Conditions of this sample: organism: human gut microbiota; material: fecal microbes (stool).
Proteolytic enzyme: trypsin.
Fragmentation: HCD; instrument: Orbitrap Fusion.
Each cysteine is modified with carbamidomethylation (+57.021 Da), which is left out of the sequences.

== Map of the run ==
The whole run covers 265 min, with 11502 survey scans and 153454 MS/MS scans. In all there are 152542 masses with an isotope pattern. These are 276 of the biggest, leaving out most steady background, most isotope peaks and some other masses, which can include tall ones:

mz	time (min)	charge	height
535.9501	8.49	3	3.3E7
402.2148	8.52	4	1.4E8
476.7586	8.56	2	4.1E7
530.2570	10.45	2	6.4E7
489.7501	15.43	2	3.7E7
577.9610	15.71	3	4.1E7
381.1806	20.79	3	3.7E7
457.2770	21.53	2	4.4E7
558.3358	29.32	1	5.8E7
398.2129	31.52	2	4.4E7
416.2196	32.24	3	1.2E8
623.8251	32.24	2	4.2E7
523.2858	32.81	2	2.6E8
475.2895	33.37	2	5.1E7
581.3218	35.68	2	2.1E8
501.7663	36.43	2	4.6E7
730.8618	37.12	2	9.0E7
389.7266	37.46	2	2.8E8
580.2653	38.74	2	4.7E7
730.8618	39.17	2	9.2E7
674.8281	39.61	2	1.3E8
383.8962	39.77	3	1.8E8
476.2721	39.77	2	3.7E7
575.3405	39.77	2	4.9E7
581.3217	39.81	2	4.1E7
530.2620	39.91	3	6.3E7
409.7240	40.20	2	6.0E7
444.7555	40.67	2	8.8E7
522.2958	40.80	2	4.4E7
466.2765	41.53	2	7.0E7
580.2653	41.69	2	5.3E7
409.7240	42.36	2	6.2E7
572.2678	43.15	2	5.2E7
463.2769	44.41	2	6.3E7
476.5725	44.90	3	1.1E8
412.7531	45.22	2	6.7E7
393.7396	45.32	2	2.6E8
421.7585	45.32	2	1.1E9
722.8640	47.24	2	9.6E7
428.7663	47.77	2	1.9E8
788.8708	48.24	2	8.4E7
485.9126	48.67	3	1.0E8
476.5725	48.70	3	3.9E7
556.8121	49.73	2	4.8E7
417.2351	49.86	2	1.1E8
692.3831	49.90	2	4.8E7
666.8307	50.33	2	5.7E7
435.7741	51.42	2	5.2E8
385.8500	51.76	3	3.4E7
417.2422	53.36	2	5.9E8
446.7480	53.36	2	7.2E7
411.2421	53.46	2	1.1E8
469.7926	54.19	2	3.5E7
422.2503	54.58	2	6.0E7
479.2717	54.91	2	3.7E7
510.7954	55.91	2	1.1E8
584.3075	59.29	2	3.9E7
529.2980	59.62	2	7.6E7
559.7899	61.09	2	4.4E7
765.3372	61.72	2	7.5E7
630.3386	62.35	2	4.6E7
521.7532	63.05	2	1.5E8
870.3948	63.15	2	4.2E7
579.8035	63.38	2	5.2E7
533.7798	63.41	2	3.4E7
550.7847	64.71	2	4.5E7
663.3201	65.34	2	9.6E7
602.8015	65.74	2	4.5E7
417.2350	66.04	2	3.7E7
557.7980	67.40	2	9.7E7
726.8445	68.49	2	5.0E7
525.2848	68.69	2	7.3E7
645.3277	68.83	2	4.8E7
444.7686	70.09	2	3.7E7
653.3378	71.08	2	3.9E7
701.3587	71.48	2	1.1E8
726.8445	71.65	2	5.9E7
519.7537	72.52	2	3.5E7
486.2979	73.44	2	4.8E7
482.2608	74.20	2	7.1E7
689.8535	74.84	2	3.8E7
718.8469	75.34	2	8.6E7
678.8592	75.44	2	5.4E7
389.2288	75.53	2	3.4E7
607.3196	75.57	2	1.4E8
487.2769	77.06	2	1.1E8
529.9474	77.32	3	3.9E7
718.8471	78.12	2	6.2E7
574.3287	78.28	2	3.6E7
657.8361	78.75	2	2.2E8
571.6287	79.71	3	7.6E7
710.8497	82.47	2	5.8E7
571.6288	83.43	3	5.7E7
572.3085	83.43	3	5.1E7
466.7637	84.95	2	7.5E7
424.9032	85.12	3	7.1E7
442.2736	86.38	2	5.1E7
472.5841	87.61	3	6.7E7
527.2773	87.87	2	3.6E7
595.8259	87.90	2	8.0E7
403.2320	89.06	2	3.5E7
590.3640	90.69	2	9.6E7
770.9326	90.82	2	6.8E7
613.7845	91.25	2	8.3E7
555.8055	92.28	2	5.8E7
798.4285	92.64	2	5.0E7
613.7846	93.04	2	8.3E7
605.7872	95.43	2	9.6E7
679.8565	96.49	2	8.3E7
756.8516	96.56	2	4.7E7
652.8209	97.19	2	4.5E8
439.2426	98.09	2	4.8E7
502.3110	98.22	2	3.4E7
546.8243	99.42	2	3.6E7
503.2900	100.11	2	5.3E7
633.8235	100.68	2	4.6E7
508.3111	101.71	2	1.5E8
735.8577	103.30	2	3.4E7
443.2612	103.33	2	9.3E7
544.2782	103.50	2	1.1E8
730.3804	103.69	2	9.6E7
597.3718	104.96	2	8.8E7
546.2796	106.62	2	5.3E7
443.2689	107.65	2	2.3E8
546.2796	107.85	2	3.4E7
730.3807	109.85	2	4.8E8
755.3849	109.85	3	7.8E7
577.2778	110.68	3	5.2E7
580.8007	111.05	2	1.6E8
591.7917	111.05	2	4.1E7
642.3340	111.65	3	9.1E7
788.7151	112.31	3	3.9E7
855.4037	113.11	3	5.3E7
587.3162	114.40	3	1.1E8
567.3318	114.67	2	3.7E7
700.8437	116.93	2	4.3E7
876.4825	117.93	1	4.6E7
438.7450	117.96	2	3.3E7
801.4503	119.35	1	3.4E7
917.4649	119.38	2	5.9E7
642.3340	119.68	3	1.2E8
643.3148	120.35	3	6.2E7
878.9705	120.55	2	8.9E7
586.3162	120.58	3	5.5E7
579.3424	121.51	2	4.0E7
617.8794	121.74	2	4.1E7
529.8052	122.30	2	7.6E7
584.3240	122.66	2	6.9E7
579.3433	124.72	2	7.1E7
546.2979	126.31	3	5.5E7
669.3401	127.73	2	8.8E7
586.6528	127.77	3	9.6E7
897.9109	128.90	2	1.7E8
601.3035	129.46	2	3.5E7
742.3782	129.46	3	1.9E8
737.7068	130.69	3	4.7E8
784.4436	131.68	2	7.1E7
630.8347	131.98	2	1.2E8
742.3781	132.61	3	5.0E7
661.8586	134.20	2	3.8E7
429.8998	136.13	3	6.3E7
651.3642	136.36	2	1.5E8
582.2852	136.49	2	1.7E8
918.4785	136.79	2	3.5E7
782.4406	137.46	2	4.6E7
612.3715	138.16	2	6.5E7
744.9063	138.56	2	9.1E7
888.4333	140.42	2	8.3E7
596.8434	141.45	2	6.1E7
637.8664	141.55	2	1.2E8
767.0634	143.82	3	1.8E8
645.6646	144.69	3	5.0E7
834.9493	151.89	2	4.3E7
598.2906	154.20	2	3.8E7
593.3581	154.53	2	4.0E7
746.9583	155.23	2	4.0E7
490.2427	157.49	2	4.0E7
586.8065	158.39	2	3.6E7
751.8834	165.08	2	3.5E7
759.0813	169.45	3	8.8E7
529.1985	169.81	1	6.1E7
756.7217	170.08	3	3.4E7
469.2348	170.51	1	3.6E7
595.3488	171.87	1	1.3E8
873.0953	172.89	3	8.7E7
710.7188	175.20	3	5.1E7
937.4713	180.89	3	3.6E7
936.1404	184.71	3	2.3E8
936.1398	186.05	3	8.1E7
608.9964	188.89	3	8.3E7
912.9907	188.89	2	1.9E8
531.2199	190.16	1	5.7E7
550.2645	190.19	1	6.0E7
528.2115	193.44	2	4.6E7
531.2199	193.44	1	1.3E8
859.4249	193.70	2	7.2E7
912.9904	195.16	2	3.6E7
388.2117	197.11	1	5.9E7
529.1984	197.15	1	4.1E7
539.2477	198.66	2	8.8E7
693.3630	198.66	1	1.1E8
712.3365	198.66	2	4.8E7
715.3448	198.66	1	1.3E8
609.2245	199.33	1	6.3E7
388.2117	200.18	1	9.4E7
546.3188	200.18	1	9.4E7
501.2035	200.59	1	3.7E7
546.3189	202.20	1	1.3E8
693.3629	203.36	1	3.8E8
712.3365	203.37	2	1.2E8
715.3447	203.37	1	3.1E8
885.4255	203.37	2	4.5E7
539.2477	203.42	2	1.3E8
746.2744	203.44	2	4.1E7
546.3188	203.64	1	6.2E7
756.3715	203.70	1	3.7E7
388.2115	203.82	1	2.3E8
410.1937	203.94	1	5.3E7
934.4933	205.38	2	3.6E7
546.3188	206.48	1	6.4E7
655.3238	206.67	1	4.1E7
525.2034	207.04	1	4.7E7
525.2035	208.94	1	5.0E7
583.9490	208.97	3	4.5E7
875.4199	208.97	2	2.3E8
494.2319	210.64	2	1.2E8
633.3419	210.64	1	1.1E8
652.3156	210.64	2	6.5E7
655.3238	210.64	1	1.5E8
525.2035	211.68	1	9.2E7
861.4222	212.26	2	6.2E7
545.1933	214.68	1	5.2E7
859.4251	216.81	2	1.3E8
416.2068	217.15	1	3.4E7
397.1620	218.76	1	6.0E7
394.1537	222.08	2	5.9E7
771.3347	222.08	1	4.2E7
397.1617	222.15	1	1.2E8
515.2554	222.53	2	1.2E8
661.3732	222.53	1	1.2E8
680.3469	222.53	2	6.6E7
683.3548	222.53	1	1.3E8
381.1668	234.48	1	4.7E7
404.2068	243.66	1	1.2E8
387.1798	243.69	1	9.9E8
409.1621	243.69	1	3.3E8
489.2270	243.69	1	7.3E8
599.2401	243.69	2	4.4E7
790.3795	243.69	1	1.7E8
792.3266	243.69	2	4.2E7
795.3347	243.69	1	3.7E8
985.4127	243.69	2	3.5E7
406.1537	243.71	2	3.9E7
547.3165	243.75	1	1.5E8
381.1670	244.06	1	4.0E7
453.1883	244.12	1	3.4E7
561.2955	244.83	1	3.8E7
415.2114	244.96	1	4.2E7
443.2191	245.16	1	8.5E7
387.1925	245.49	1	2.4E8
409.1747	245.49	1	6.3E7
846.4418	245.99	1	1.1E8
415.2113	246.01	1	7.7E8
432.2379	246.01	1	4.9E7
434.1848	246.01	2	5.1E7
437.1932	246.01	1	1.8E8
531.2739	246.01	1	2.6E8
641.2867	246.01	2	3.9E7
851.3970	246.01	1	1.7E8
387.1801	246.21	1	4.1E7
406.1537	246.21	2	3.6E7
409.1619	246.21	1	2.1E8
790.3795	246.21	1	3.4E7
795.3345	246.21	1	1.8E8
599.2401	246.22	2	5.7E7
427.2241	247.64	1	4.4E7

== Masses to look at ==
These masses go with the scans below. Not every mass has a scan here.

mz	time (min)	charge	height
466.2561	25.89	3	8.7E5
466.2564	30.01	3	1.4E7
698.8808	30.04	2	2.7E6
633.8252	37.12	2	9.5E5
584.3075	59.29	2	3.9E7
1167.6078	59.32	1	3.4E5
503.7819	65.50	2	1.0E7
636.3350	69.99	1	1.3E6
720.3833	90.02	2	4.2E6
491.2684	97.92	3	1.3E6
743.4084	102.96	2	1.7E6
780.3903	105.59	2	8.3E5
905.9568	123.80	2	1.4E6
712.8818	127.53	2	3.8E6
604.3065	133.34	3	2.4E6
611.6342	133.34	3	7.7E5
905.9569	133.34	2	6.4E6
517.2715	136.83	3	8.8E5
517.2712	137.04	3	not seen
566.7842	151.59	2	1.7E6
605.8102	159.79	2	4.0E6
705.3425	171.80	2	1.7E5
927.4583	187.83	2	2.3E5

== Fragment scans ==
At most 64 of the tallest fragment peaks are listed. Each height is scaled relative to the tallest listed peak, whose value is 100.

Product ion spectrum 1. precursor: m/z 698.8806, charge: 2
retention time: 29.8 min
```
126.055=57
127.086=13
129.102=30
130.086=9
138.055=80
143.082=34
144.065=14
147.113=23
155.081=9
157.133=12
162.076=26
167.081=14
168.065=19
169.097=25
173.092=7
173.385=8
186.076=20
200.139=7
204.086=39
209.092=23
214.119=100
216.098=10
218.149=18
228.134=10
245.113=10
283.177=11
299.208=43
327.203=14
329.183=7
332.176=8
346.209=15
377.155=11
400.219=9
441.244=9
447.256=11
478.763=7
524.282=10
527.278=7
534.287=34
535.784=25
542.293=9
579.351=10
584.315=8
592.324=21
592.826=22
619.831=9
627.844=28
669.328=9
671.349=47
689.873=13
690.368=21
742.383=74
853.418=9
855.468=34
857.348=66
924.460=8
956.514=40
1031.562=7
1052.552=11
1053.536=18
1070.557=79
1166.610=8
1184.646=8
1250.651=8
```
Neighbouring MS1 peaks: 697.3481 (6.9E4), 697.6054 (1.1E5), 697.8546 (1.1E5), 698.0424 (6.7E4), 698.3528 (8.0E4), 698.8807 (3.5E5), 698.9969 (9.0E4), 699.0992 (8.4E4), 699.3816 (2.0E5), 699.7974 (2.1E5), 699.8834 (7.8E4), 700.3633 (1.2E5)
Annotated peaks: 147.113 [y1 +K], 218.149 [y2 +A], 346.209 [y4 +GA], 447.256 [y5 +T], 534.287 [y6 +S], 671.349 [y7 +H], 742.383 [y8 +A], 855.468 [y9 +I], 956.514 [y10 +T], 478.763 [y10²⁺], 1070.557 [y11 +N], 535.784 [y11²⁺], 592.324 [y12²⁺ +I], 627.844 [y13²⁺ +A], 143.082 [b2 +AA], 214.119 [b3 +A], 327.203 [b4 +I], 441.244 [b5 +N], 542.293 [b6 +T], 1250.651 [b14], 129.102 [y1-H2O], 130.086 [y1-NH3], 200.139 [y2-H2O], 329.183 [y4-NH3], 1052.552 [y11-H2O], 1053.536 [y11-NH3], 1166.610 [y12-NH3], 524.282 [b6-H2O], 299.208 [a4], 689.873 [precursor-H2O²⁺], 690.368 [precursor-NH3²⁺], 216.098 [internal NT], 228.134 [internal IN], 400.219 [internal AINT], 592.826 [y12²⁺+i]
Proposed peptide: AAAINTIAHSTGAAK 0.99

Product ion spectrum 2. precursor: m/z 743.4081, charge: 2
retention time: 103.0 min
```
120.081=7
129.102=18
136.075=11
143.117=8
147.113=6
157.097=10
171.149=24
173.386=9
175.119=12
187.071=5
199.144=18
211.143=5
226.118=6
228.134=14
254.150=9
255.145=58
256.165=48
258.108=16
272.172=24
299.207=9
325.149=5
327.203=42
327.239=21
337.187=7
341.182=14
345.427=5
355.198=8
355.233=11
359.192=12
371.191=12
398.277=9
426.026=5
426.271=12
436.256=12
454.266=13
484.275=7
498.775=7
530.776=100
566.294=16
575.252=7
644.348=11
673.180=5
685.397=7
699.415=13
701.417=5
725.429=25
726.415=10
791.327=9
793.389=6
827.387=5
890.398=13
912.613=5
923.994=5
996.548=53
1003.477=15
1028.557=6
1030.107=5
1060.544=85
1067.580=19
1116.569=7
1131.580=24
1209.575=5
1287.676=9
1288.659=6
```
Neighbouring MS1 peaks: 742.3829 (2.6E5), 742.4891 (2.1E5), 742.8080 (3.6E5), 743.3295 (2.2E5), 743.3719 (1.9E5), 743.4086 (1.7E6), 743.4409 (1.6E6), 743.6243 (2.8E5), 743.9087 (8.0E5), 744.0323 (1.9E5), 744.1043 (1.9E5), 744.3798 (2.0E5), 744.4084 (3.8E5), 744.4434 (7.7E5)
Annotated peaks: 175.119 [y1 +R], 793.389 [y7], 1060.544 [y10 +PGI], 530.776 [y10²⁺], 1131.580 [y11 +A], 566.294 [y11²⁺], 1287.676 [y13 +GV], 199.144 [b2 +VV], 256.165 [b3 +G], 355.233 [b4 +V], 426.271 [b5 +A], 996.548 [y10-CH4SO], 498.775 [y10-CH4SO²⁺], 1067.580 [y11-CH4SO], 171.149 [a2], 327.239 [a4], 398.277 [a5], 226.118 [internal APG], 228.134 [internal GVA], 327.203 [internal VGVA]
Proposed peptide: VVGVAPGIM[+15.9949]EATGLR 0.90

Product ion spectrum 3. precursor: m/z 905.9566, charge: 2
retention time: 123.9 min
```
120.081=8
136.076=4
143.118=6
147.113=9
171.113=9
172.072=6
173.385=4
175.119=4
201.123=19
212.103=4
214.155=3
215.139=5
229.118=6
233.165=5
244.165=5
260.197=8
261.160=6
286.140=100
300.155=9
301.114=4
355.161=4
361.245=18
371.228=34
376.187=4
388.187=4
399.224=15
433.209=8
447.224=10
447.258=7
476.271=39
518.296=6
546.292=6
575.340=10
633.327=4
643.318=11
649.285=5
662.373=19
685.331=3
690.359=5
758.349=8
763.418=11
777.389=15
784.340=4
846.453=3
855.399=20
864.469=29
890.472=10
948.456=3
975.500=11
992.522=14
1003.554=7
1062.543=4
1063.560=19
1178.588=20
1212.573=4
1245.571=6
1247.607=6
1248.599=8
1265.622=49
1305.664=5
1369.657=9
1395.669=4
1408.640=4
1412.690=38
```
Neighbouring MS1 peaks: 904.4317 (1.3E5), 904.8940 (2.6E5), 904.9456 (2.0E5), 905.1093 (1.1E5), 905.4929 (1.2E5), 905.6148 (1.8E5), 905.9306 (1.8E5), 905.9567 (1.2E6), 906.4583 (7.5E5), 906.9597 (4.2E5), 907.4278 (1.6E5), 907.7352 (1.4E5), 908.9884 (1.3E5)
Annotated peaks: 147.113 [y1 +K], 260.197 [y2 +L], 361.245 [y3 +T], 476.271 [y4 +D], 575.340 [y5 +V], 662.373 [y6 +S], 763.418 [y7 +T], 864.469 [y8 +T], 992.522 [y9 +Q], 1063.560 [y10 +A], 1178.588 [y11 +D], 1265.622 [y12 +S], 1412.690 [y13 +F], 171.113 [b2 +VA], 286.140 [b3 +D], 399.224 [b4 +I], 546.292 [b5 +F], 633.327 [b6 +S], 846.453 [y8-H2O], 975.500 [y9-NH3], 1247.607 [y12-H2O], 1248.599 [y12-NH3], 1395.669 [y13-NH3], 143.118 [a2], 371.228 [a4], 518.296 [a5], 201.123 [internal DI-CO], 215.139 [internal TL], 229.118 [internal DI], 233.165 [internal IF-CO], 261.160 [internal IF], 300.155 [internal ADI], 376.187 [internal DIF], 447.224 [internal ADIF], 120.081 [imm. F]
Proposed peptide: VADIFSDAQTTSVDTLK 0.99

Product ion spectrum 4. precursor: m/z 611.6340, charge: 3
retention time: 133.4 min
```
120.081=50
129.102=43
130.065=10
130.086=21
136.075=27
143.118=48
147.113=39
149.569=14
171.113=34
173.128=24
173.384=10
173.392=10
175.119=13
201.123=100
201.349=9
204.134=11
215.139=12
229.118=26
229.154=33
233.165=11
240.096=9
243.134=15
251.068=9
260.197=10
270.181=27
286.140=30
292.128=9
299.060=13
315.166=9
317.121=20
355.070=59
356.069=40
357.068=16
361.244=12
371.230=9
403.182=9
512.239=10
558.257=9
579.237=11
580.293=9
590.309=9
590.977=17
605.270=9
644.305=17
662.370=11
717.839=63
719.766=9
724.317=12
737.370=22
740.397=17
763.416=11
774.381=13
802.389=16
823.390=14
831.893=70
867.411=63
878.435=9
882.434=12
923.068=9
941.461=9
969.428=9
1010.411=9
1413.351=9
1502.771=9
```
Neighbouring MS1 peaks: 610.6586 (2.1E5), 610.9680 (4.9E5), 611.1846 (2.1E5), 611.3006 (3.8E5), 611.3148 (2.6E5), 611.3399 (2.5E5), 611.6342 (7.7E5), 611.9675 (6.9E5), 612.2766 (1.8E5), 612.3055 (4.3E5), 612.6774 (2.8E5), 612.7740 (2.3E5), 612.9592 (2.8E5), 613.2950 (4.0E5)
Compared with scan 3, the neutral mass is about 21.98 Da heavier. Shared peaks include that scan's b2, b3, y1, y2, y3, y6 and y7.
Annotated peaks: 147.113 [y1 +K], 260.197 [y2 +L], 361.244 [y3 +T], 662.370 [y6 +SVD], 763.416 [y7 +T], 644.305 [y12²⁺], 717.839 [y13²⁺ +F], 774.381 [y14²⁺ +I], 831.893 [y15²⁺ +D], 867.411 [y16²⁺ +A], 171.113 [b2 +VA], 286.140 [b3 +D], 969.428 [b9], 129.102 [y1-H2O], 130.086 [y1-NH3], 143.118 [a2], 403.182 [internal TSVD], 120.081 [imm. F]
Proposed peptide: VADIFSDAQTTSVDTLK with a sodium ion in place of a proton (+21.982 Da) (unlocalised) 0.90

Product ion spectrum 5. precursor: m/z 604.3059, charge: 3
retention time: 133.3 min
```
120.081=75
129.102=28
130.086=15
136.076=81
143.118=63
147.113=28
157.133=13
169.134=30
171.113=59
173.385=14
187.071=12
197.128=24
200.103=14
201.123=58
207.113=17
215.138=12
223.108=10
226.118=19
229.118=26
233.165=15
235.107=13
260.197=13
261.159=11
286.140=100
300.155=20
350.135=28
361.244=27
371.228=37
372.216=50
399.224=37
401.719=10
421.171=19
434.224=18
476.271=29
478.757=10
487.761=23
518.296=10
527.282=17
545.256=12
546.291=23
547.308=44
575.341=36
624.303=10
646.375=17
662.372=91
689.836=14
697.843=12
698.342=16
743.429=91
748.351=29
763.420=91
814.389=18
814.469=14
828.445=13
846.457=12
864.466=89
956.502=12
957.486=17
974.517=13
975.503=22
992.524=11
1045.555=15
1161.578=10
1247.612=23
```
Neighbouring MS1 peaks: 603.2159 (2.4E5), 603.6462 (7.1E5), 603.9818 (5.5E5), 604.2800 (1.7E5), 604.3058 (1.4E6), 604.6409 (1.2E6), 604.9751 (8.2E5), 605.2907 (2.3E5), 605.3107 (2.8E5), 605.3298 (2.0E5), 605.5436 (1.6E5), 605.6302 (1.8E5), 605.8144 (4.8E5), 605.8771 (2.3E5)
Same neutral mass as scan 3, in a different charge state, but 9 min later. The peaks in common include scan 3's y2, y3, y4, y5, y6, y7, y8 and y9.
Annotated peaks: 147.113 [y1 +K], 260.197 [y2 +L], 361.244 [y3 +T], 476.271 [y4 +D], 575.341 [y5 +V], 662.372 [y6 +S], 763.420 [y7 +T], 864.466 [y8 +T], 992.524 [y9 +Q], 171.113 [b2 +VA], 286.140 [b3 +D], 399.224 [b4 +I], 546.291 [b5 +F], 748.351 [b7 +SD], 129.102 [y1-H2O], 130.086 [y1-NH3], 846.457 [y8-H2O], 974.517 [y9-H2O], 975.503 [y9-NH3], 487.761 [y9-H2O²⁺], 1045.555 [y10-H2O], 1247.612 [y12-H2O], 624.303 [y12-H2O²⁺], 697.843 [y13-H2O²⁺], 698.342 [y13-NH3²⁺], 143.118 [a2], 371.228 [a4], 518.296 [a5], 187.071 [internal AD], 197.128 [internal TL-H2O], 200.103 [internal AQ], 201.123 [internal DI-CO], 207.113 [internal FS-CO], 215.138 [internal TL], 229.118 [internal DI], 233.165 [internal IF-CO], 235.107 [internal FS], 261.159 [internal IF], 300.155 [internal ADI], 350.135 [internal FSD], 421.171 [internal FSDA], 120.081 [imm. F]
Proposed peptide: VADIFSDAQTTSVDTLK 0.99

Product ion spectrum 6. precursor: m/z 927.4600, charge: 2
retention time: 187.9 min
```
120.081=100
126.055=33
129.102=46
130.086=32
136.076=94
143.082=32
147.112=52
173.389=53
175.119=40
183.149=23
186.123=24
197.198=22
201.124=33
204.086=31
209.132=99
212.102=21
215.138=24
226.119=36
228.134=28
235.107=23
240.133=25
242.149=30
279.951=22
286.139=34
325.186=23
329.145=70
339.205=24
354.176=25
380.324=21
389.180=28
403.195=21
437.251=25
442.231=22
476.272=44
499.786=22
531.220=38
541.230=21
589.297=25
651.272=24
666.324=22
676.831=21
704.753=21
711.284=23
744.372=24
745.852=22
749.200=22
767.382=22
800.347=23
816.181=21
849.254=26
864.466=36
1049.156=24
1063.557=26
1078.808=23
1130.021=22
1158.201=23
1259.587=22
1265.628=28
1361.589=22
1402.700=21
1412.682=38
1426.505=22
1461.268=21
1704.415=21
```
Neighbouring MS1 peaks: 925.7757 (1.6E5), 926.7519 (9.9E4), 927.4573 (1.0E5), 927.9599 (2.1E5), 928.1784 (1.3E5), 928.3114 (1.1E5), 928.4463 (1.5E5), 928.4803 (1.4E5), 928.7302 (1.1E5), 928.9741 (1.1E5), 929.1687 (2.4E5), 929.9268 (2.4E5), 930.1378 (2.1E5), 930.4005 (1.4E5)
Compared with scan 3, the neutral mass is about 43.01 Da heavier. Shared peaks include that scan's y1, y4, y8, y10, y12 and y13. Shifted by that mass: that scan's b3 to 329.145, b4 to 442.231, b5 to 589.297.
Annotated peaks: 147.112 [y1 +K], 476.272 [y4 +DTL], 864.466 [y8], 1063.557 [y10 +AQ], 1265.628 [y12 +SD], 1412.682 [y13 +F], 143.082 [b1 +[+43.0058]-V], 329.145 [b3 +AD], 442.231 [b4 +I], 589.297 [b5 +F], 129.102 [y1-H2O], 130.086 [y1-NH3], 186.123 [a2], 120.081 [imm. F]
Proposed peptide: [+43.0058]-VADIFSDAQTTSVDTLK 0.90

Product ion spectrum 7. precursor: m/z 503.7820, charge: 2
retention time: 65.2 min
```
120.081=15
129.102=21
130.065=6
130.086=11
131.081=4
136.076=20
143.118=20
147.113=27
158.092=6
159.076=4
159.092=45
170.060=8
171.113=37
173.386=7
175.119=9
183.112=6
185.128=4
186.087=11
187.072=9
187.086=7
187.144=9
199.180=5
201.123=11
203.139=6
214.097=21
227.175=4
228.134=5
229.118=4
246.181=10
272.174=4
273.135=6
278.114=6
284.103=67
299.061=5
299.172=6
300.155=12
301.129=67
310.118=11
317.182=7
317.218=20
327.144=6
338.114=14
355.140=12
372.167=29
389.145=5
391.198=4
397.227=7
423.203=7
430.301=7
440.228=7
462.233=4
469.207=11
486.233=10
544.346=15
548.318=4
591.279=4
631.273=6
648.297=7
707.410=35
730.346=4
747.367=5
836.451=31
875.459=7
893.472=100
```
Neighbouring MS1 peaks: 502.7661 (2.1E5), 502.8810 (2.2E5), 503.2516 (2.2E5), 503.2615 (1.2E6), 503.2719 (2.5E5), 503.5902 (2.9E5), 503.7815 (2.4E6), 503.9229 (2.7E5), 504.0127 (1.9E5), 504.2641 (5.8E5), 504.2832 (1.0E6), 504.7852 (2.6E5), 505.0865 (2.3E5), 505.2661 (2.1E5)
Annotated peaks: 147.113 [y1 +K], 246.181 [y2 +V], 317.218 [y3 +A], 430.301 [y4 +L], 544.346 [y5 +N], 707.410 [y6 +Y], 836.451 [y7 +E], 893.472 [y8 +G], 171.113 [b2 +LG], 300.155 [b3 +E], 129.102 [y1-H2O], 130.086 [y1-NH3], 875.459 [y8-H2O], 143.118 [a2], 299.172 [internal NLA], 391.198 [internal YNL], 462.233 [internal YNLA], 136.076 [imm. Y]
Proposed peptide: LGEYNLAVK 0.99

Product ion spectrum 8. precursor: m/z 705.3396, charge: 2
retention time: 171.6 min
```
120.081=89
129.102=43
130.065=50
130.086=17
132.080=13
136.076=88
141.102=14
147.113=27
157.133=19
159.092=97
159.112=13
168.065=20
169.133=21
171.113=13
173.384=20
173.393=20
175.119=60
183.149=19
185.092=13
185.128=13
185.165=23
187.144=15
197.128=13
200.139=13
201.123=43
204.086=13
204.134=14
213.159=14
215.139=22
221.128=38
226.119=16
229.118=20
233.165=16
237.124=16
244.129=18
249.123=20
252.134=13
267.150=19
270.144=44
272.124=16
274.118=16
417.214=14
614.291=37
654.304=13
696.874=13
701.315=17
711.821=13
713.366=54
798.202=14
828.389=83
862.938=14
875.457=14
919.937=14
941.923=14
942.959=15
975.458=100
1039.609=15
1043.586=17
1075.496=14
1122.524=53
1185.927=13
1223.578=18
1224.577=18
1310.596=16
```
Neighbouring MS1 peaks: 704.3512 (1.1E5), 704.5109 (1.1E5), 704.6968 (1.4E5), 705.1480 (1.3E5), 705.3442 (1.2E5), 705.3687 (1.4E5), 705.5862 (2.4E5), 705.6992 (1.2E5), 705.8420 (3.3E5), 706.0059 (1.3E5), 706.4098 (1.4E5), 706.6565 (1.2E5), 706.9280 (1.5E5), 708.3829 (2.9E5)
Annotated peaks: 175.119 [y1 +R], 614.291 [y4 +YFE], 713.366 [y5 +V], 828.389 [y6 +D], 975.458 [y7 +F], 1122.524 [y8 +F], 1223.578 [y9 +T], 1310.596 [y10 +S], 270.144 [b3-H2O], 417.214 [b4-H2O], 159.112 [a2], 120.081 [imm. F], 136.076 [imm. Y], 1224.577 [y9+i]
Proposed peptide: VSTFFDVYFER 0.99

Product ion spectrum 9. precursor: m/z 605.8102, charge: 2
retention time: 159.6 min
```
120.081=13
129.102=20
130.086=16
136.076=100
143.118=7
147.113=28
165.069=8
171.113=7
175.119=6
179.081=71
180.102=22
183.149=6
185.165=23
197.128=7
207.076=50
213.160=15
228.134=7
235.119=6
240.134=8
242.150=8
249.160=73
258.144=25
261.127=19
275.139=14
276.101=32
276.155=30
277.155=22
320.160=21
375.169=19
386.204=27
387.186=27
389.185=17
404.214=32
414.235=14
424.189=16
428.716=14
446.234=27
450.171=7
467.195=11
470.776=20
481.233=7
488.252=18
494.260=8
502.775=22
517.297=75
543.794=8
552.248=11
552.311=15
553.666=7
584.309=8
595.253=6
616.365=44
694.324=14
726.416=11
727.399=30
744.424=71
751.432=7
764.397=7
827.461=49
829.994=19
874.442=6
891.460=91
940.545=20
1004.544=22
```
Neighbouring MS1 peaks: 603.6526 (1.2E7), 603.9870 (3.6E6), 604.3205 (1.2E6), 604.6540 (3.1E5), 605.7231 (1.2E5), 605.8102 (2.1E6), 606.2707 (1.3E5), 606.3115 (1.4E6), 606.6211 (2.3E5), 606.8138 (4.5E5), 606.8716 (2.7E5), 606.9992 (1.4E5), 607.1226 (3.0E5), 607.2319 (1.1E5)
Annotated peaks: 147.113 [y1 +K], 276.155 [y2 +E], 404.214 [y3 +Q], 517.297 [y4 +L], 616.365 [y5 +V], 744.424 [y6 +Q], 891.460 [y7 +M[+15.9949]], 446.234 [y7²⁺], 1004.544 [y8 +L], 502.775 [y8²⁺], 207.076 [b1 +[+43.0058]-Y], 320.160 [b2 +L], 467.195 [b3 +M[+15.9949]], 595.253 [b4 +Q], 694.324 [b5 +V], 129.102 [y1-H2O], 130.086 [y1-NH3], 258.144 [y2-H2O], 386.204 [y3-H2O], 387.186 [y3-NH3], 726.416 [y6-H2O], 727.399 [y6-NH3], 827.461 [y7-CH4SO], 414.235 [y7-CH4SO²⁺], 940.545 [y8-CH4SO], 470.776 [y8-CH4SO²⁺], 494.260 [y8-NH3²⁺], 179.081 [a1], 185.165 [internal VL-CO], 213.160 [internal VL], 228.134 [internal QV], 242.150 [internal LQ], 261.127 [internal LM[+15.9949]], 276.101 [internal M[+15.9949]Q], 375.169 [internal M[+15.9949]QV], 389.185 [internal LM[+15.9949]Q], 488.252 [internal LM[+15.9949]QV], 136.076 [imm. Y]
Proposed peptide: [+43.0058]-YLM[+15.9949]QVLQEK 0.85

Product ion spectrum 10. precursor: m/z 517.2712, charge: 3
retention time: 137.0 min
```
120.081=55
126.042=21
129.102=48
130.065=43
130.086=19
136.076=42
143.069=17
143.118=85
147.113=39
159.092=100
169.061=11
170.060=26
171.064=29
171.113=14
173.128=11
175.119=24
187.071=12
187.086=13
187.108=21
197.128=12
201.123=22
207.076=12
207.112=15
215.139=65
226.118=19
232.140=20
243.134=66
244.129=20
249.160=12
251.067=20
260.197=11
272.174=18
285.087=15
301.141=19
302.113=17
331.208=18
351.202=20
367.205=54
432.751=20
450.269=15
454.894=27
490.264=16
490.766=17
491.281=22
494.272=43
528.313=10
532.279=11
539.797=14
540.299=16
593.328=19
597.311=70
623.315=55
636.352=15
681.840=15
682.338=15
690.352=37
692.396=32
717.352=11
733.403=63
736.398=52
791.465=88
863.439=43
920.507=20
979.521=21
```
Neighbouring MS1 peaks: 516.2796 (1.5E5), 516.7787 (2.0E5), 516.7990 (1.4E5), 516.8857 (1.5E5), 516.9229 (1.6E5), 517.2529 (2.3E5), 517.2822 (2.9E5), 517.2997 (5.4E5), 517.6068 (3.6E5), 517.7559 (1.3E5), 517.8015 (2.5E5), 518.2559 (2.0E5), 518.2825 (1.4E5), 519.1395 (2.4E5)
Annotated peaks: 175.119 [y1 +R], 232.140 [y2 +G], 331.208 [y3 +V], 494.272 [y4 +Y], 623.315 [y5 +E], 736.398 [y6 +I], 432.751 [y7²⁺ +K], 979.521 [y8 +D], 490.264 [y8²⁺], 539.797 [y9²⁺ +V], 597.311 [y10²⁺ +D], 690.352 [y11²⁺ +W], 171.113 [b2 +GL], 681.840 [y11-NH3²⁺], 143.118 [a2], 136.076 [imm. Y], 159.092 [imm. W], 490.766 [y8²⁺+i], 540.299 [y9²⁺+i], 682.338 [y11-NH3²⁺+i]
Proposed peptide: GLWDVDKIEYVGR 0.99

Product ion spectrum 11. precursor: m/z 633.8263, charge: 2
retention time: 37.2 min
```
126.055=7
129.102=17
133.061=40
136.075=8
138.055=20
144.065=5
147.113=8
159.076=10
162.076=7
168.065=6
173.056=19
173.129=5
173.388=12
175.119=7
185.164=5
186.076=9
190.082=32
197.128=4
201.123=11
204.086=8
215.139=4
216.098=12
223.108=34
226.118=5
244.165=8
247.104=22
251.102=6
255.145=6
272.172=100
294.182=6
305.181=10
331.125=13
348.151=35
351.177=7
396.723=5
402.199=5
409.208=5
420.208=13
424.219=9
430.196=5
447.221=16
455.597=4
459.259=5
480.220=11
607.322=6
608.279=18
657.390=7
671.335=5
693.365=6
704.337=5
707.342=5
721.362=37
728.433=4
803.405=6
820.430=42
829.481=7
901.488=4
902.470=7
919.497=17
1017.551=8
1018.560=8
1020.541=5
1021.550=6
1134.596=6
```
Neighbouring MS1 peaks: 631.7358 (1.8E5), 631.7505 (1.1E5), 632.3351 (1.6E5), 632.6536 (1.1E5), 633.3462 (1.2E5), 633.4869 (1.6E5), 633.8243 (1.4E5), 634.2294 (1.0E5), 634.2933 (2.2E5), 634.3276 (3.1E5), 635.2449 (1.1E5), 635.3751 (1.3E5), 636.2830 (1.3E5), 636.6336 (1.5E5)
Annotated peaks: 133.061 [y1 +N], 190.082 [y2 +G], 247.104 [y3 +G], 348.151 [y4 +T], 447.221 [y5 +V], 351.177 [b3 +VNH], 480.220 [b4 +E], 608.279 [b5 +Q], 721.362 [b6 +L], 820.430 [b7 +V], 919.497 [b8 +V], 1020.541 [b9 +T], 1134.596 [b11 +GG], 173.056 [y2-NH3], 331.125 [y4-NH3], 430.196 [y5-NH3], 704.337 [b6-NH3], 803.405 [b7-NH3], 901.488 [b8-H2O], 902.470 [b8-NH3], 693.365 [a6], 159.076 [internal TG], 173.129 [internal VT-CO], 201.123 [internal VT], 216.098 [internal TGG], 1021.550 [b9+i]
Proposed peptide: VNHEQLVVTGGN 0.99

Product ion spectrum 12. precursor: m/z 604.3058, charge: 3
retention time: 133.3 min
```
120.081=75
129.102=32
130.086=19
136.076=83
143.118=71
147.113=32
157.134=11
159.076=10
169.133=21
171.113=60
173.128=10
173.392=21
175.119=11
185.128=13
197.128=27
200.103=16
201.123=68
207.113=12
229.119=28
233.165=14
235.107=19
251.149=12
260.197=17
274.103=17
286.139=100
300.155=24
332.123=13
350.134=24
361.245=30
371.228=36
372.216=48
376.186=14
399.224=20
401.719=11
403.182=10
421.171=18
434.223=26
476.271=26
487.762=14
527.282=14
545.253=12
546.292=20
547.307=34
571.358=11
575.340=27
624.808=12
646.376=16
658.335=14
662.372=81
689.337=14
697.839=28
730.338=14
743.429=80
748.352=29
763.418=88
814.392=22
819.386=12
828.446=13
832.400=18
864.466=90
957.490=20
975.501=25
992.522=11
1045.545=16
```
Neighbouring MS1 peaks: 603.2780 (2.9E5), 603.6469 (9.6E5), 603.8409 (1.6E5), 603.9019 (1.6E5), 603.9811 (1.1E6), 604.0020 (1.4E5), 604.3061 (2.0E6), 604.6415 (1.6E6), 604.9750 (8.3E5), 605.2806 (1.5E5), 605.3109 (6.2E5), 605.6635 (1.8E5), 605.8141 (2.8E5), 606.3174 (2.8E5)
The same precursor as scan 5 and at about the same time. The peaks in common include that scan's y2, y3, y4, y5, y6, y7, y8 and y9.
Annotated peaks: 147.113 [y1 +K], 260.197 [y2 +L], 361.245 [y3 +T], 476.271 [y4 +D], 575.340 [y5 +V], 662.372 [y6 +S], 763.418 [y7 +T], 864.466 [y8 +T], 992.522 [y9 +Q], 171.113 [b2 +VA], 286.139 [b3 +D], 399.224 [b4 +I], 546.292 [b5 +F], 748.352 [b7 +SD], 819.386 [b8 +A], 129.102 [y1-H2O], 130.086 [y1-NH3], 975.501 [y9-NH3], 487.762 [y9-H2O²⁺], 1045.545 [y10-H2O], 697.839 [y13-H2O²⁺], 730.338 [b7-H2O], 143.118 [a2], 371.228 [a4], 200.103 [internal AQ], 201.123 [internal DI-CO], 207.113 [internal FS-CO], 229.119 [internal DI], 235.107 [internal FS], 274.103 [internal SDA], 300.155 [internal ADI], 332.123 [internal FSD-H2O], 350.134 [internal FSD], 376.186 [internal DIF], 403.182 [internal TSVD], 421.171 [internal FSDA], 120.081 [imm. F]
Proposed peptide: VADIFSDAQTTSVDTLK 0.99

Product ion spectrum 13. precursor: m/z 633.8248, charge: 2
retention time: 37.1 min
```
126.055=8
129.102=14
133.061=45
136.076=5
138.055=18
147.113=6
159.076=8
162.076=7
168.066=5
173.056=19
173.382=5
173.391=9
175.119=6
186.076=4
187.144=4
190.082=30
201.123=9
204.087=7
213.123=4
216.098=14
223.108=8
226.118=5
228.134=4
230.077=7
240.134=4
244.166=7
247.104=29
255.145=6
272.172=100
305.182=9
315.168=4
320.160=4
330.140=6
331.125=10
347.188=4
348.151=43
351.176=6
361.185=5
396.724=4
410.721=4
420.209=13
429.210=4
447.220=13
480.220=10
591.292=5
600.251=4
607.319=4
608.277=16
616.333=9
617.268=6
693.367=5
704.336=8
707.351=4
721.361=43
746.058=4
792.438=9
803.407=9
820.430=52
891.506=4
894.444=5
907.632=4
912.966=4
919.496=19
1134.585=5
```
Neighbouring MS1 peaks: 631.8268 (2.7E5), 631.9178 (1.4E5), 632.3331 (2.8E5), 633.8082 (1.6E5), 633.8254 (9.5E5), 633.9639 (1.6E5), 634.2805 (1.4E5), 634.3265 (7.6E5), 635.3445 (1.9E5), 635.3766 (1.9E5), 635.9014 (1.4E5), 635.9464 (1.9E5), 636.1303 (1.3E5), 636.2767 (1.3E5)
The same precursor as scan 11 and at about the same time. The peaks in common include that scan's b7, b8, b11, y1, y2, y3, y4 and y5.
Annotated peaks: 133.061 [y1 +N], 190.082 [y2 +G], 247.104 [y3 +G], 348.151 [y4 +T], 447.220 [y5 +V], 351.176 [b3 +VNH], 480.220 [b4 +E], 608.277 [b5 +Q], 721.361 [b6 +L], 361.185 [b6²⁺], 820.430 [b7 +V], 410.721 [b7²⁺], 919.496 [b8 +V], 1134.585 [b11 +TGG], 173.056 [y2-NH3], 230.077 [y3-NH3], 330.140 [y4-H2O], 331.125 [y4-NH3], 429.210 [y5-H2O], 704.336 [b6-NH3], 803.407 [b7-NH3], 693.367 [a6], 792.438 [a7], 891.506 [a8], 159.076 [internal TG], 201.123 [internal VT], 216.098 [internal TGG], 315.168 [internal VTGG]
Proposed peptide: VNHEQLVVTGGN 0.99

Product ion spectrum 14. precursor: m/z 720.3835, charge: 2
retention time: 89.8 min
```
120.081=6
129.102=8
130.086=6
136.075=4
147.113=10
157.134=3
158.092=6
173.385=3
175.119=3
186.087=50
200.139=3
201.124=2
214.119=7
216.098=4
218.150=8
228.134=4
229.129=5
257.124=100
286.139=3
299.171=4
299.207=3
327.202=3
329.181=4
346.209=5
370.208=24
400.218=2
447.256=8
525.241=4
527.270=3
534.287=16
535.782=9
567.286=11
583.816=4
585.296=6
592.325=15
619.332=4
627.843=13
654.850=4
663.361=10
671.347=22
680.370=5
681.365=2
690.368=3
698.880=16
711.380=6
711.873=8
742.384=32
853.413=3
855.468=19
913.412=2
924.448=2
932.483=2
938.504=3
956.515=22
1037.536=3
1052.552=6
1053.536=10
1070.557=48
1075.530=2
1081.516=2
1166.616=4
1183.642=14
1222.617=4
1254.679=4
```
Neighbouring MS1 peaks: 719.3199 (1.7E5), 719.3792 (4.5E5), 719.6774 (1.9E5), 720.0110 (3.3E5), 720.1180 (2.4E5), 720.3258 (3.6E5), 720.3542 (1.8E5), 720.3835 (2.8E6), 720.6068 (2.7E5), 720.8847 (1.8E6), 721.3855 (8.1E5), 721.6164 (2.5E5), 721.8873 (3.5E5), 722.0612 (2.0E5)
Compared with scan 1, this peptide measures about 43.01 Da heavier. The peaks in common include scan 1's y7, y8, y9, y10, y11, y11²⁺, y12²⁺ and y13²⁺. Shifted by that mass: that scan's b2 to 186.087, b3 to 257.124, b4 to 370.208, b6 to 585.296.
Annotated peaks: 147.113 [y1 +K], 218.150 [y2 +A], 346.209 [y4 +GA], 447.256 [y5 +T], 534.287 [y6 +S], 671.347 [y7 +H], 742.384 [y8 +A], 855.468 [y9 +I], 956.515 [y10 +T], 1070.557 [y11 +N], 535.782 [y11²⁺], 1183.642 [y12 +I], 592.325 [y12²⁺], 1254.679 [y13 +A], 627.843 [y13²⁺], 663.361 [y14²⁺ +A], 186.087 [b2 +[+43.0058]-AA], 257.124 [b3 +A], 370.208 [b4 +I], 585.296 [b6 +NT], 1222.617 [b13], 129.102 [y1-H2O], 130.086 [y1-NH3], 200.139 [y2-H2O], 201.124 [y2-NH3], 329.181 [y4-NH3], 938.504 [y10-H2O], 1052.552 [y11-H2O], 1053.536 [y11-NH3], 527.270 [y11-NH3²⁺], 1166.616 [y12-NH3], 583.816 [y12-NH3²⁺], 619.332 [y13-NH3²⁺], 654.850 [y14-NH3²⁺], 567.286 [b6-H2O], 680.370 [b7-H2O], 158.092 [a2], 229.129 [a3], 711.380 [precursor-H2O²⁺], 711.873 [precursor-NH3²⁺], 216.098 [internal NT], 228.134 [internal IN], 299.171 [internal AIN], 400.218 [internal AINT]
Proposed peptide: [+43.0058]-AAAINTIAHSTGAAK 0.90

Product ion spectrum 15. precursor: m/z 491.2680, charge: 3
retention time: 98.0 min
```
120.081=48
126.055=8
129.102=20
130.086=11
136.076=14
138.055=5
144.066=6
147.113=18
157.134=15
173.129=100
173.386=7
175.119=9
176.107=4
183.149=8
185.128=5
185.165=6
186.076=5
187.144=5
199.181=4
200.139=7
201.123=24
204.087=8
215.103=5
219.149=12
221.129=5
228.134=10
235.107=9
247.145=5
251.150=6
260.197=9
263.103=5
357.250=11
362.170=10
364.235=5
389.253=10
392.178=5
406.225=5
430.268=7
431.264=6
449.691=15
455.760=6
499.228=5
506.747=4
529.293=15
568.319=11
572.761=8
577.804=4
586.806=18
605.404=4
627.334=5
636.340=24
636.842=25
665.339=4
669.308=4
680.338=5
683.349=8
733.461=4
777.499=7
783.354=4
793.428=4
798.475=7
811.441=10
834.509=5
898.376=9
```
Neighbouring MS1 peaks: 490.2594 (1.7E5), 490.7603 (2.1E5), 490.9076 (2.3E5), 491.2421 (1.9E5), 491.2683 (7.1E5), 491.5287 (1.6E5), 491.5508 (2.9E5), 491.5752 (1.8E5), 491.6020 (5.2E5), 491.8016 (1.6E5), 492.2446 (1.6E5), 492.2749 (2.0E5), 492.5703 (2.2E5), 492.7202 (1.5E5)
Annotated peaks: 147.113 [y1 +K], 260.197 [y2 +I], 431.264 [y4 +GN], 568.319 [y5 +H], 683.349 [y6 +D], 811.441 [y7 +K], 406.225 [y7²⁺], 455.760 [y8²⁺ +V], 529.293 [y9²⁺ +F], 586.806 [y10²⁺ +D], 636.340 [y11²⁺ +V], 201.123 [b2 +SI], 129.102 [y1-H2O], 130.086 [y1-NH3], 665.339 [y6-H2O], 793.428 [y7-H2O], 577.804 [y10-H2O²⁺], 627.334 [y11-H2O²⁺], 173.129 [a2], 200.139 [internal NI-CO], 215.103 [internal VD], 219.149 [internal FV-CO], 228.134 [internal NI], 235.107 [internal DF-CO], 247.145 [internal FV], 263.103 [internal DF], 362.170 [internal VDF], 120.081 [imm. F], 636.842 [y11²⁺+i]
Proposed peptide: SIVDFVKDHGNIK 0.99

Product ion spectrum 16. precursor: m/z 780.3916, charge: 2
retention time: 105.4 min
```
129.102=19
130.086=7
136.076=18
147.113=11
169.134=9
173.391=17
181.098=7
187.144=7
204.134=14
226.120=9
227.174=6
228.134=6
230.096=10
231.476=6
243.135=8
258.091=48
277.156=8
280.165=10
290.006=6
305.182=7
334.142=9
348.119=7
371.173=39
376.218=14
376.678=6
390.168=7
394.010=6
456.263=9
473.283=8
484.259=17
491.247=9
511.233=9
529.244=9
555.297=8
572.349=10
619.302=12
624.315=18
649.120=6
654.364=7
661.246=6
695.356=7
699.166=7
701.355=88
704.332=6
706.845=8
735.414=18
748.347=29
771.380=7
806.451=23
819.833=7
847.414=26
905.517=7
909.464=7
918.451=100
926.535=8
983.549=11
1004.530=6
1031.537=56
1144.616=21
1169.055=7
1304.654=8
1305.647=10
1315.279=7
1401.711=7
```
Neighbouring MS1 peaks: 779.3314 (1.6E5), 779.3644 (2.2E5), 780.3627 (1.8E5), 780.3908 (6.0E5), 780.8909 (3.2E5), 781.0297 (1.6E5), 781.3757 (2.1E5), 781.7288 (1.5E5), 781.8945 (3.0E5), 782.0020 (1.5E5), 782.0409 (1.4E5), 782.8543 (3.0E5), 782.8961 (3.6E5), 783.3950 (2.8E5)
Annotated peaks: -
Proposed peptide: no reliable match

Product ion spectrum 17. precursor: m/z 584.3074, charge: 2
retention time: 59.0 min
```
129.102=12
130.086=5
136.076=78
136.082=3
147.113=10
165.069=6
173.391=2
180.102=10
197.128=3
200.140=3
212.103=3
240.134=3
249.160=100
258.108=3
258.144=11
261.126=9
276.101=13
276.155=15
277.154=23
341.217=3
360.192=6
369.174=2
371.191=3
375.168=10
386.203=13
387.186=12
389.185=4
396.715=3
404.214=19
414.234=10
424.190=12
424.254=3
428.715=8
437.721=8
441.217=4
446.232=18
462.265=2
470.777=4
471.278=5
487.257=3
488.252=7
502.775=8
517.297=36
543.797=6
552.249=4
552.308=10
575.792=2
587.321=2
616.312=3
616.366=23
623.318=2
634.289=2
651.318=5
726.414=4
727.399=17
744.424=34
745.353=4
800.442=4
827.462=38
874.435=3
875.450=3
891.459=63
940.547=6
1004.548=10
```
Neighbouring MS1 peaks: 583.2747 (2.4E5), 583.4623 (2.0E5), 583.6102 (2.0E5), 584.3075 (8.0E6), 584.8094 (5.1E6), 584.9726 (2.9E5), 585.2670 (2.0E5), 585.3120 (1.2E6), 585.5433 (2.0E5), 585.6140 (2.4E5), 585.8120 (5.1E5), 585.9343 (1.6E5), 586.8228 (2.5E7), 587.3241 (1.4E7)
Against scan 9, this peptide measures about 43.01 Da lighter. Shared peaks include scan 9's y3, y4, y5, y6, y7, y7²⁺, y8 and y8²⁺. Shifted by that mass: scan 9's b2 to 277.154, b3 to 424.190, b4 to 552.249, b5 to 651.318.
Annotated peaks: 147.113 [y1 +K], 276.155 [y2 +E], 404.214 [y3 +Q], 517.297 [y4 +L], 616.366 [y5 +V], 744.424 [y6 +Q], 891.459 [y7 +M[+15.9949]], 446.232 [y7²⁺], 1004.548 [y8 +L], 502.775 [y8²⁺], 277.154 [b2 +YL], 424.190 [b3 +M[+15.9949]], 552.249 [b4 +Q], 651.318 [b5 +V], 129.102 [y1-H2O], 130.086 [y1-NH3], 258.144 [y2-H2O], 386.203 [y3-H2O], 387.186 [y3-NH3], 726.414 [y6-H2O], 727.399 [y6-NH3], 827.462 [y7-CH4SO], 414.234 [y7-CH4SO²⁺], 437.721 [y7-NH3²⁺], 940.547 [y8-CH4SO], 470.777 [y8-CH4SO²⁺], 360.192 [b3-CH4SO], 488.252 [b4-CH4SO], 587.321 [b5-CH4SO], 634.289 [b5-NH3], 249.160 [a2], 623.318 [a5], 552.308 [precursor-CH4SO²⁺], 575.792 [precursor-NH3²⁺], 258.108 [internal QE], 261.126 [internal LM[+15.9949]], 276.101 [internal M[+15.9949]Q], 341.217 [internal QVL], 371.191 [internal LQE], 375.168 [internal M[+15.9949]QV], 389.185 [internal LM[+15.9949]Q], 136.076 [imm. Y], 471.278 [y8-CH4SO²⁺+i]
Proposed peptide: YLM[+15.9949]QVLQEK 0.99

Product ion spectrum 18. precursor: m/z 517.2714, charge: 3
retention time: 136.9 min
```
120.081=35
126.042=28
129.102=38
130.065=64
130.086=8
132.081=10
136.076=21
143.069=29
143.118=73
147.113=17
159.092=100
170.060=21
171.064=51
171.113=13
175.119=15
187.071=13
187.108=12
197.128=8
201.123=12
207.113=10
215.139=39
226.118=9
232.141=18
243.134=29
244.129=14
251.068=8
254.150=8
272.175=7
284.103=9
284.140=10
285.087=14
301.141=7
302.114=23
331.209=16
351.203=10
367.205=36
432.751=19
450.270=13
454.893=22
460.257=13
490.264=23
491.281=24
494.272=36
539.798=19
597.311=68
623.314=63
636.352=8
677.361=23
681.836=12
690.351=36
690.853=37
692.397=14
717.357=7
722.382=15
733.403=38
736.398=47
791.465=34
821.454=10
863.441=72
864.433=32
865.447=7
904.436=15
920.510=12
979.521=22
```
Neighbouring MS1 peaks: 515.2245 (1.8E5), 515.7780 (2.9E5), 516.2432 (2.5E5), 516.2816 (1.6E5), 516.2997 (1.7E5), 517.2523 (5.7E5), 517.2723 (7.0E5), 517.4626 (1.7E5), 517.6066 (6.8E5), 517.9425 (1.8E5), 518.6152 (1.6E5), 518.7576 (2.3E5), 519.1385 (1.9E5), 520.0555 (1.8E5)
The same precursor as scan 10 and at about the same time. Recurring here: that scan's y5, y6, y7²⁺, y8, y8²⁺, y9²⁺, y10²⁺ and y11²⁺.
Annotated peaks: 175.119 [y1 +R], 232.141 [y2 +G], 331.209 [y3 +V], 494.272 [y4 +Y], 623.314 [y5 +E], 736.398 [y6 +I], 432.751 [y7²⁺ +K], 979.521 [y8 +D], 490.264 [y8²⁺], 539.798 [y9²⁺ +V], 597.311 [y10²⁺ +D], 690.351 [y11²⁺ +W], 171.113 [b2 +GL], 681.836 [y11-NH3²⁺], 143.118 [a2], 136.076 [imm. Y], 159.092 [imm. W], 690.853 [y11²⁺+i]
Proposed peptide: GLWDVDKIEYVGR 0.99

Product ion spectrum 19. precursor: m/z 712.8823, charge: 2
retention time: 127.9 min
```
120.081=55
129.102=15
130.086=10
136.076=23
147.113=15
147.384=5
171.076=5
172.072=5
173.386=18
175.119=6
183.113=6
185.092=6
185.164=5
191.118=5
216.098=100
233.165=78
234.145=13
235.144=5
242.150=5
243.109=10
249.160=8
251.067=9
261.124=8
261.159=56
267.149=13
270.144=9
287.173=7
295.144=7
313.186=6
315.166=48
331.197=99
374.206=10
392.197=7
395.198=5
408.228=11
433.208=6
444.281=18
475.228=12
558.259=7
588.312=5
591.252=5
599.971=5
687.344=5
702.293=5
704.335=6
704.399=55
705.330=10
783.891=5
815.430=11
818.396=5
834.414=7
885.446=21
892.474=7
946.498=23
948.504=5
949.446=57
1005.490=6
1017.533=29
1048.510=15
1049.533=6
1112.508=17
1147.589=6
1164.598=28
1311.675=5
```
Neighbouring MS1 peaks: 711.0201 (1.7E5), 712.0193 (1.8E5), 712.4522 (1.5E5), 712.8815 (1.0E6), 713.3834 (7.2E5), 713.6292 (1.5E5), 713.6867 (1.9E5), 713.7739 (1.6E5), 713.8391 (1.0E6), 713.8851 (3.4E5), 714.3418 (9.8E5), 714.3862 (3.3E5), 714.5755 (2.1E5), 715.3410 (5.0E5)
Annotated peaks: 147.113 [y1 +K], 234.145 [y2 +S], 331.197 [y3 +P], 444.281 [y4 +L], 704.399 [y6 +PY], 946.498 [y8 +NQ], 1017.533 [y9 +A], 1164.598 [y10 +F], 1311.675 [y11 +F], 261.159 [b2 +IF], 408.228 [b3 +F], 129.102 [y1-H2O], 130.086 [y1-NH3], 313.186 [y3-H2O], 815.430 [y7-NH3], 704.335 [b6-NH3], 233.165 [a2], 185.092 [internal PS], 243.109 [internal NQ], 261.124 [internal PY], 267.149 [internal FF-CO], 295.144 [internal FF], 374.206 [internal PYL], 120.081 [imm. F], 136.076 [imm. Y]
Proposed peptide: IFFANQPYLPSK 0.99

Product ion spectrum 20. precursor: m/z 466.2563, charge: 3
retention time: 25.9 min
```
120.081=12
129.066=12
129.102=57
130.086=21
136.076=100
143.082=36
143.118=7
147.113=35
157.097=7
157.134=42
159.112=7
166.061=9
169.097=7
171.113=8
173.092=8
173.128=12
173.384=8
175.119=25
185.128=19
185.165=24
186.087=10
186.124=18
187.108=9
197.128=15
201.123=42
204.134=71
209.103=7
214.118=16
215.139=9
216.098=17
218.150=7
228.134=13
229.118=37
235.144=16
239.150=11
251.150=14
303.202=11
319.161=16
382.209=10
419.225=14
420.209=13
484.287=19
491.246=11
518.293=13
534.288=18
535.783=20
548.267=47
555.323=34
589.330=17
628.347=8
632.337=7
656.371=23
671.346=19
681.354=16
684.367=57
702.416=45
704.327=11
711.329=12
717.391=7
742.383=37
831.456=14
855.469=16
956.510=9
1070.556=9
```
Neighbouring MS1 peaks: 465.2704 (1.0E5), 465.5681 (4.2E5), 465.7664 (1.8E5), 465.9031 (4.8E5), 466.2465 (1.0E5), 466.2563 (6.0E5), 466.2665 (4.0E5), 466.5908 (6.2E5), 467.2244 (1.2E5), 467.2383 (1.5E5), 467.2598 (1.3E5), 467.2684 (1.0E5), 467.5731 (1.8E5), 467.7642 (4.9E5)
Same neutral mass as scan 1, in a different charge state, but 4 min earlier. Recurring here: scan 1's y2, y6, y7, y8, y9, y10, y11 and y11²⁺.
Annotated peaks: 147.113 [y1 +K], 218.150 [y2 +A], 534.288 [y6], 671.346 [y7 +H], 742.383 [y8 +A], 855.469 [y9 +I], 956.510 [y10 +T], 1070.556 [y11 +N], 535.783 [y11²⁺], 143.082 [b2 +AA], 214.118 [b3 +A], 129.102 [y1-H2O], 130.086 [y1-NH3], 201.123 [y2-NH3], 186.124 [a3]
Proposed peptide: AAAINTIAHSTGAAK 0.99

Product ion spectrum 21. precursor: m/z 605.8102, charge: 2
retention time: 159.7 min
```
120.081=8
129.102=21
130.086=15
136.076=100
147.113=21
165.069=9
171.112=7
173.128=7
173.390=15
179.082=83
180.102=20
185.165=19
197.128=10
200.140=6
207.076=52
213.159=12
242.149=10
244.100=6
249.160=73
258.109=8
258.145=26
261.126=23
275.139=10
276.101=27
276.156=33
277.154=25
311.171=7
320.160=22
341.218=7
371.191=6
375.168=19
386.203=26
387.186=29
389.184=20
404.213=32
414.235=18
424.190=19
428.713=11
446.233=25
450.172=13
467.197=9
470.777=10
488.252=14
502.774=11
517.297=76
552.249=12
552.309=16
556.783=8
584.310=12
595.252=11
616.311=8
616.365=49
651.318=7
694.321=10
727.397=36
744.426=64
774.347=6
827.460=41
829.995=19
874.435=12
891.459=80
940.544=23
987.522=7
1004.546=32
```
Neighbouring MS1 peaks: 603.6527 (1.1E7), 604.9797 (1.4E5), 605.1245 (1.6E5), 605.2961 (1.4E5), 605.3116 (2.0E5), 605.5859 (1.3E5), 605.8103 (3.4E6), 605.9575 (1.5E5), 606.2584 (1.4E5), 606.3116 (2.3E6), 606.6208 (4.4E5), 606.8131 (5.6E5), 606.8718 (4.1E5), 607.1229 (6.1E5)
The same precursor as scan 9 and at about the same time. The peaks in common include that scan's y3, y4, y5, y6, y7, y7²⁺, y8 and y8²⁺.
Annotated peaks: 147.113 [y1 +K], 276.156 [y2 +E], 404.213 [y3 +Q], 517.297 [y4 +L], 616.365 [y5 +V], 744.426 [y6 +Q], 891.459 [y7 +M[+15.9949]], 446.233 [y7²⁺], 1004.546 [y8 +L], 502.774 [y8²⁺], 207.076 [b1 +[+43.0058]-Y], 320.160 [b2 +L], 467.197 [b3 +M[+15.9949]], 595.252 [b4 +Q], 694.321 [b5 +V], 129.102 [y1-H2O], 130.086 [y1-NH3], 258.145 [y2-H2O], 386.203 [y3-H2O], 387.186 [y3-NH3], 727.397 [y6-NH3], 827.460 [y7-CH4SO], 874.435 [y7-NH3], 414.235 [y7-CH4SO²⁺], 940.544 [y8-CH4SO], 987.522 [y8-NH3], 470.777 [y8-CH4SO²⁺], 179.082 [a1], 185.165 [internal VL-CO], 213.159 [internal VL], 242.149 [internal LQ], 258.109 [internal QE], 261.126 [internal LM[+15.9949]], 276.101 [internal M[+15.9949]Q], 341.218 [internal QVL], 371.191 [internal LQE], 375.168 [internal M[+15.9949]QV], 389.184 [internal LM[+15.9949]Q], 488.252 [internal LM[+15.9949]QV], 136.076 [imm. Y]
Proposed peptide: [+43.0058]-YLM[+15.9949]QVLQEK 0.85

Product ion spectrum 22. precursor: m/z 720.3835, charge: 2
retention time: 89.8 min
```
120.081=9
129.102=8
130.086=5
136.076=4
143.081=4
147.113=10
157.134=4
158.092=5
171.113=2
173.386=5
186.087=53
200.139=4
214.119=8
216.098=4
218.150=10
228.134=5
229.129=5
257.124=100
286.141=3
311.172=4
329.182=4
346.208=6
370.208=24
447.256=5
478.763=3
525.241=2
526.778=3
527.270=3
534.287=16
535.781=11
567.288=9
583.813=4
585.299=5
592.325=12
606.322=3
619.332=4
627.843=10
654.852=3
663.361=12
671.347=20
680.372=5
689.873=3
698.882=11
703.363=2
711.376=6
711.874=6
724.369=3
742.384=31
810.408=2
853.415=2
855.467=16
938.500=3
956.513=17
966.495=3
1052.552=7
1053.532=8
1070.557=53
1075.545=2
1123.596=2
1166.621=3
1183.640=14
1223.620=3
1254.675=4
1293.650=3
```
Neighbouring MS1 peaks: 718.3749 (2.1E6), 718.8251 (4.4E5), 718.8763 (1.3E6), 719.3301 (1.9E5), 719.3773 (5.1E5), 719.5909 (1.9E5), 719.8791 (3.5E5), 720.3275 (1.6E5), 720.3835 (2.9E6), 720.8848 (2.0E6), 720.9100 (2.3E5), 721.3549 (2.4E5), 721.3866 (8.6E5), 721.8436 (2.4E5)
Same precursor as scan 14 and at about the same time. Shared peaks include scan 14's y10, y11, y11²⁺, y12, y12²⁺, y13, y13²⁺ and y14²⁺.
Annotated peaks: 147.113 [y1 +K], 218.150 [y2 +A], 346.208 [y4 +GA], 447.256 [y5 +T], 534.287 [y6 +S], 671.347 [y7 +H], 742.384 [y8 +A], 855.467 [y9 +I], 956.513 [y10 +T], 478.763 [y10²⁺], 1070.557 [y11 +N], 535.781 [y11²⁺], 1183.640 [y12 +I], 592.325 [y12²⁺], 1254.675 [y13 +A], 627.843 [y13²⁺], 663.361 [y14²⁺ +A], 186.087 [b2 +[+43.0058]-AA], 257.124 [b3 +A], 370.208 [b4 +I], 585.299 [b6 +NT], 1293.650 [b14], 129.102 [y1-H2O], 130.086 [y1-NH3], 200.139 [y2-H2O], 329.182 [y4-NH3], 724.369 [y8-H2O], 938.500 [y10-H2O], 1052.552 [y11-H2O], 1053.532 [y11-NH3], 526.778 [y11-H2O²⁺], 527.270 [y11-NH3²⁺], 1166.621 [y12-NH3], 583.813 [y12-NH3²⁺], 619.332 [y13-NH3²⁺], 654.852 [y14-NH3²⁺], 567.288 [b6-H2O], 680.372 [b7-H2O], 158.092 [a2], 229.129 [a3], 711.376 [precursor-H2O²⁺], 711.874 [precursor-NH3²⁺], 143.081 [internal AA], 216.098 [internal NT], 228.134 [internal IN]
Proposed peptide: [+43.0058]-AAAINTIAHSTGAAK 0.90

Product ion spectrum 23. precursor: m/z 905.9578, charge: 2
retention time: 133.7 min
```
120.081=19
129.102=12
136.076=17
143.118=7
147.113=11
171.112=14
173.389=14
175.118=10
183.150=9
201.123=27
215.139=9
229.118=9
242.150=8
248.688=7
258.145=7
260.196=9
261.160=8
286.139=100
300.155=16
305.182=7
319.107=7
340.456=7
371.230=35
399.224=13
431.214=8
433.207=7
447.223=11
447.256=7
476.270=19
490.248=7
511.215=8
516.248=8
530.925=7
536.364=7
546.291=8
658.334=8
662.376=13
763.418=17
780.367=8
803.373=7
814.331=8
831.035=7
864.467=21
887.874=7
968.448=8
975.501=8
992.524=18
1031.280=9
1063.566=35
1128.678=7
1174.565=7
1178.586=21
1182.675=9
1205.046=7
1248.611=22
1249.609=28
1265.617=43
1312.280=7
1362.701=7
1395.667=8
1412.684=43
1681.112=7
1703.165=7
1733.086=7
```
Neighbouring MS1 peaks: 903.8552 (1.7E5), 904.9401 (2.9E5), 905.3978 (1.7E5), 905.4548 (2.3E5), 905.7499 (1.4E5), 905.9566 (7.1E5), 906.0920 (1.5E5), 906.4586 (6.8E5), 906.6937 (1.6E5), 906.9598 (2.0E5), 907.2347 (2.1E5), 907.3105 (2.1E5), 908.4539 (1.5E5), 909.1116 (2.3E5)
The same precursor as scan 3, but 10 min later. The peaks in common include that scan's y6, y7, y8, y9, y10, y11, y12 and y13.
Annotated peaks: 147.113 [y1 +K], 260.196 [y2 +L], 476.270 [y4 +DT], 662.376 [y6 +SV], 763.418 [y7 +T], 864.467 [y8 +T], 992.524 [y9 +Q], 1063.566 [y10 +A], 1178.586 [y11 +D], 1265.617 [y12 +S], 1412.684 [y13 +F], 171.112 [b2 +VA], 286.139 [b3 +D], 399.224 [b4 +I], 546.291 [b5 +F], 129.102 [y1-H2O], 975.501 [y9-NH3], 1395.667 [y13-NH3], 143.118 [a2], 258.145 [a3], 371.230 [a4], 201.123 [internal DI-CO], 215.139 [internal TL], 229.118 [internal DI], 261.160 [internal IF], 300.155 [internal ADI], 447.223 [internal ADIF], 120.081 [imm. F]
Proposed peptide: VADIFSDAQTTSVDTLK 0.99

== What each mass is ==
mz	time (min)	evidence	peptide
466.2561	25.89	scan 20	AAAINTIAHSTGAAK
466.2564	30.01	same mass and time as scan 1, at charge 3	AAAINTIAHSTGAAK
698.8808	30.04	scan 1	AAAINTIAHSTGAAK
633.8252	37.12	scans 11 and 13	VNHEQLVVTGGN
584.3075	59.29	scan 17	YLM[+15.9949]QVLQEK
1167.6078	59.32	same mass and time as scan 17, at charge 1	YLM[+15.9949]QVLQEK
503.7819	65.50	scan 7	LGEYNLAVK
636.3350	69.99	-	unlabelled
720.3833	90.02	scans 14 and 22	[+43.0058]-AAAINTIAHSTGAAK
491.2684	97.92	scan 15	SIVDFVKDHGNIK
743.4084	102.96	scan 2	VVGVAPGIM[+15.9949]EATGLR
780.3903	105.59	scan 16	unlabelled
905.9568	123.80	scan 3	VADIFSDAQTTSVDTLK
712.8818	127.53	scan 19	IFFANQPYLPSK
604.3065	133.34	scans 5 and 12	VADIFSDAQTTSVDTLK
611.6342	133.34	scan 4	VADIFSDAQTTSVDTLK with a sodium ion in place of a proton (+21.982 Da); the site is not settled
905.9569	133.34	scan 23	VADIFSDAQTTSVDTLK
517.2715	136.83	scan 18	GLWDVDKIEYVGR
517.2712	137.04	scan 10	GLWDVDKIEYVGR
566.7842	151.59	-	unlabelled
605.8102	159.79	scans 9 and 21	[+43.0058]-YLM[+15.9949]QVLQEK
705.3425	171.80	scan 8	VSTFFDVYFER
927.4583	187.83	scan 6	[+43.0058]-VADIFSDAQTTSVDTLK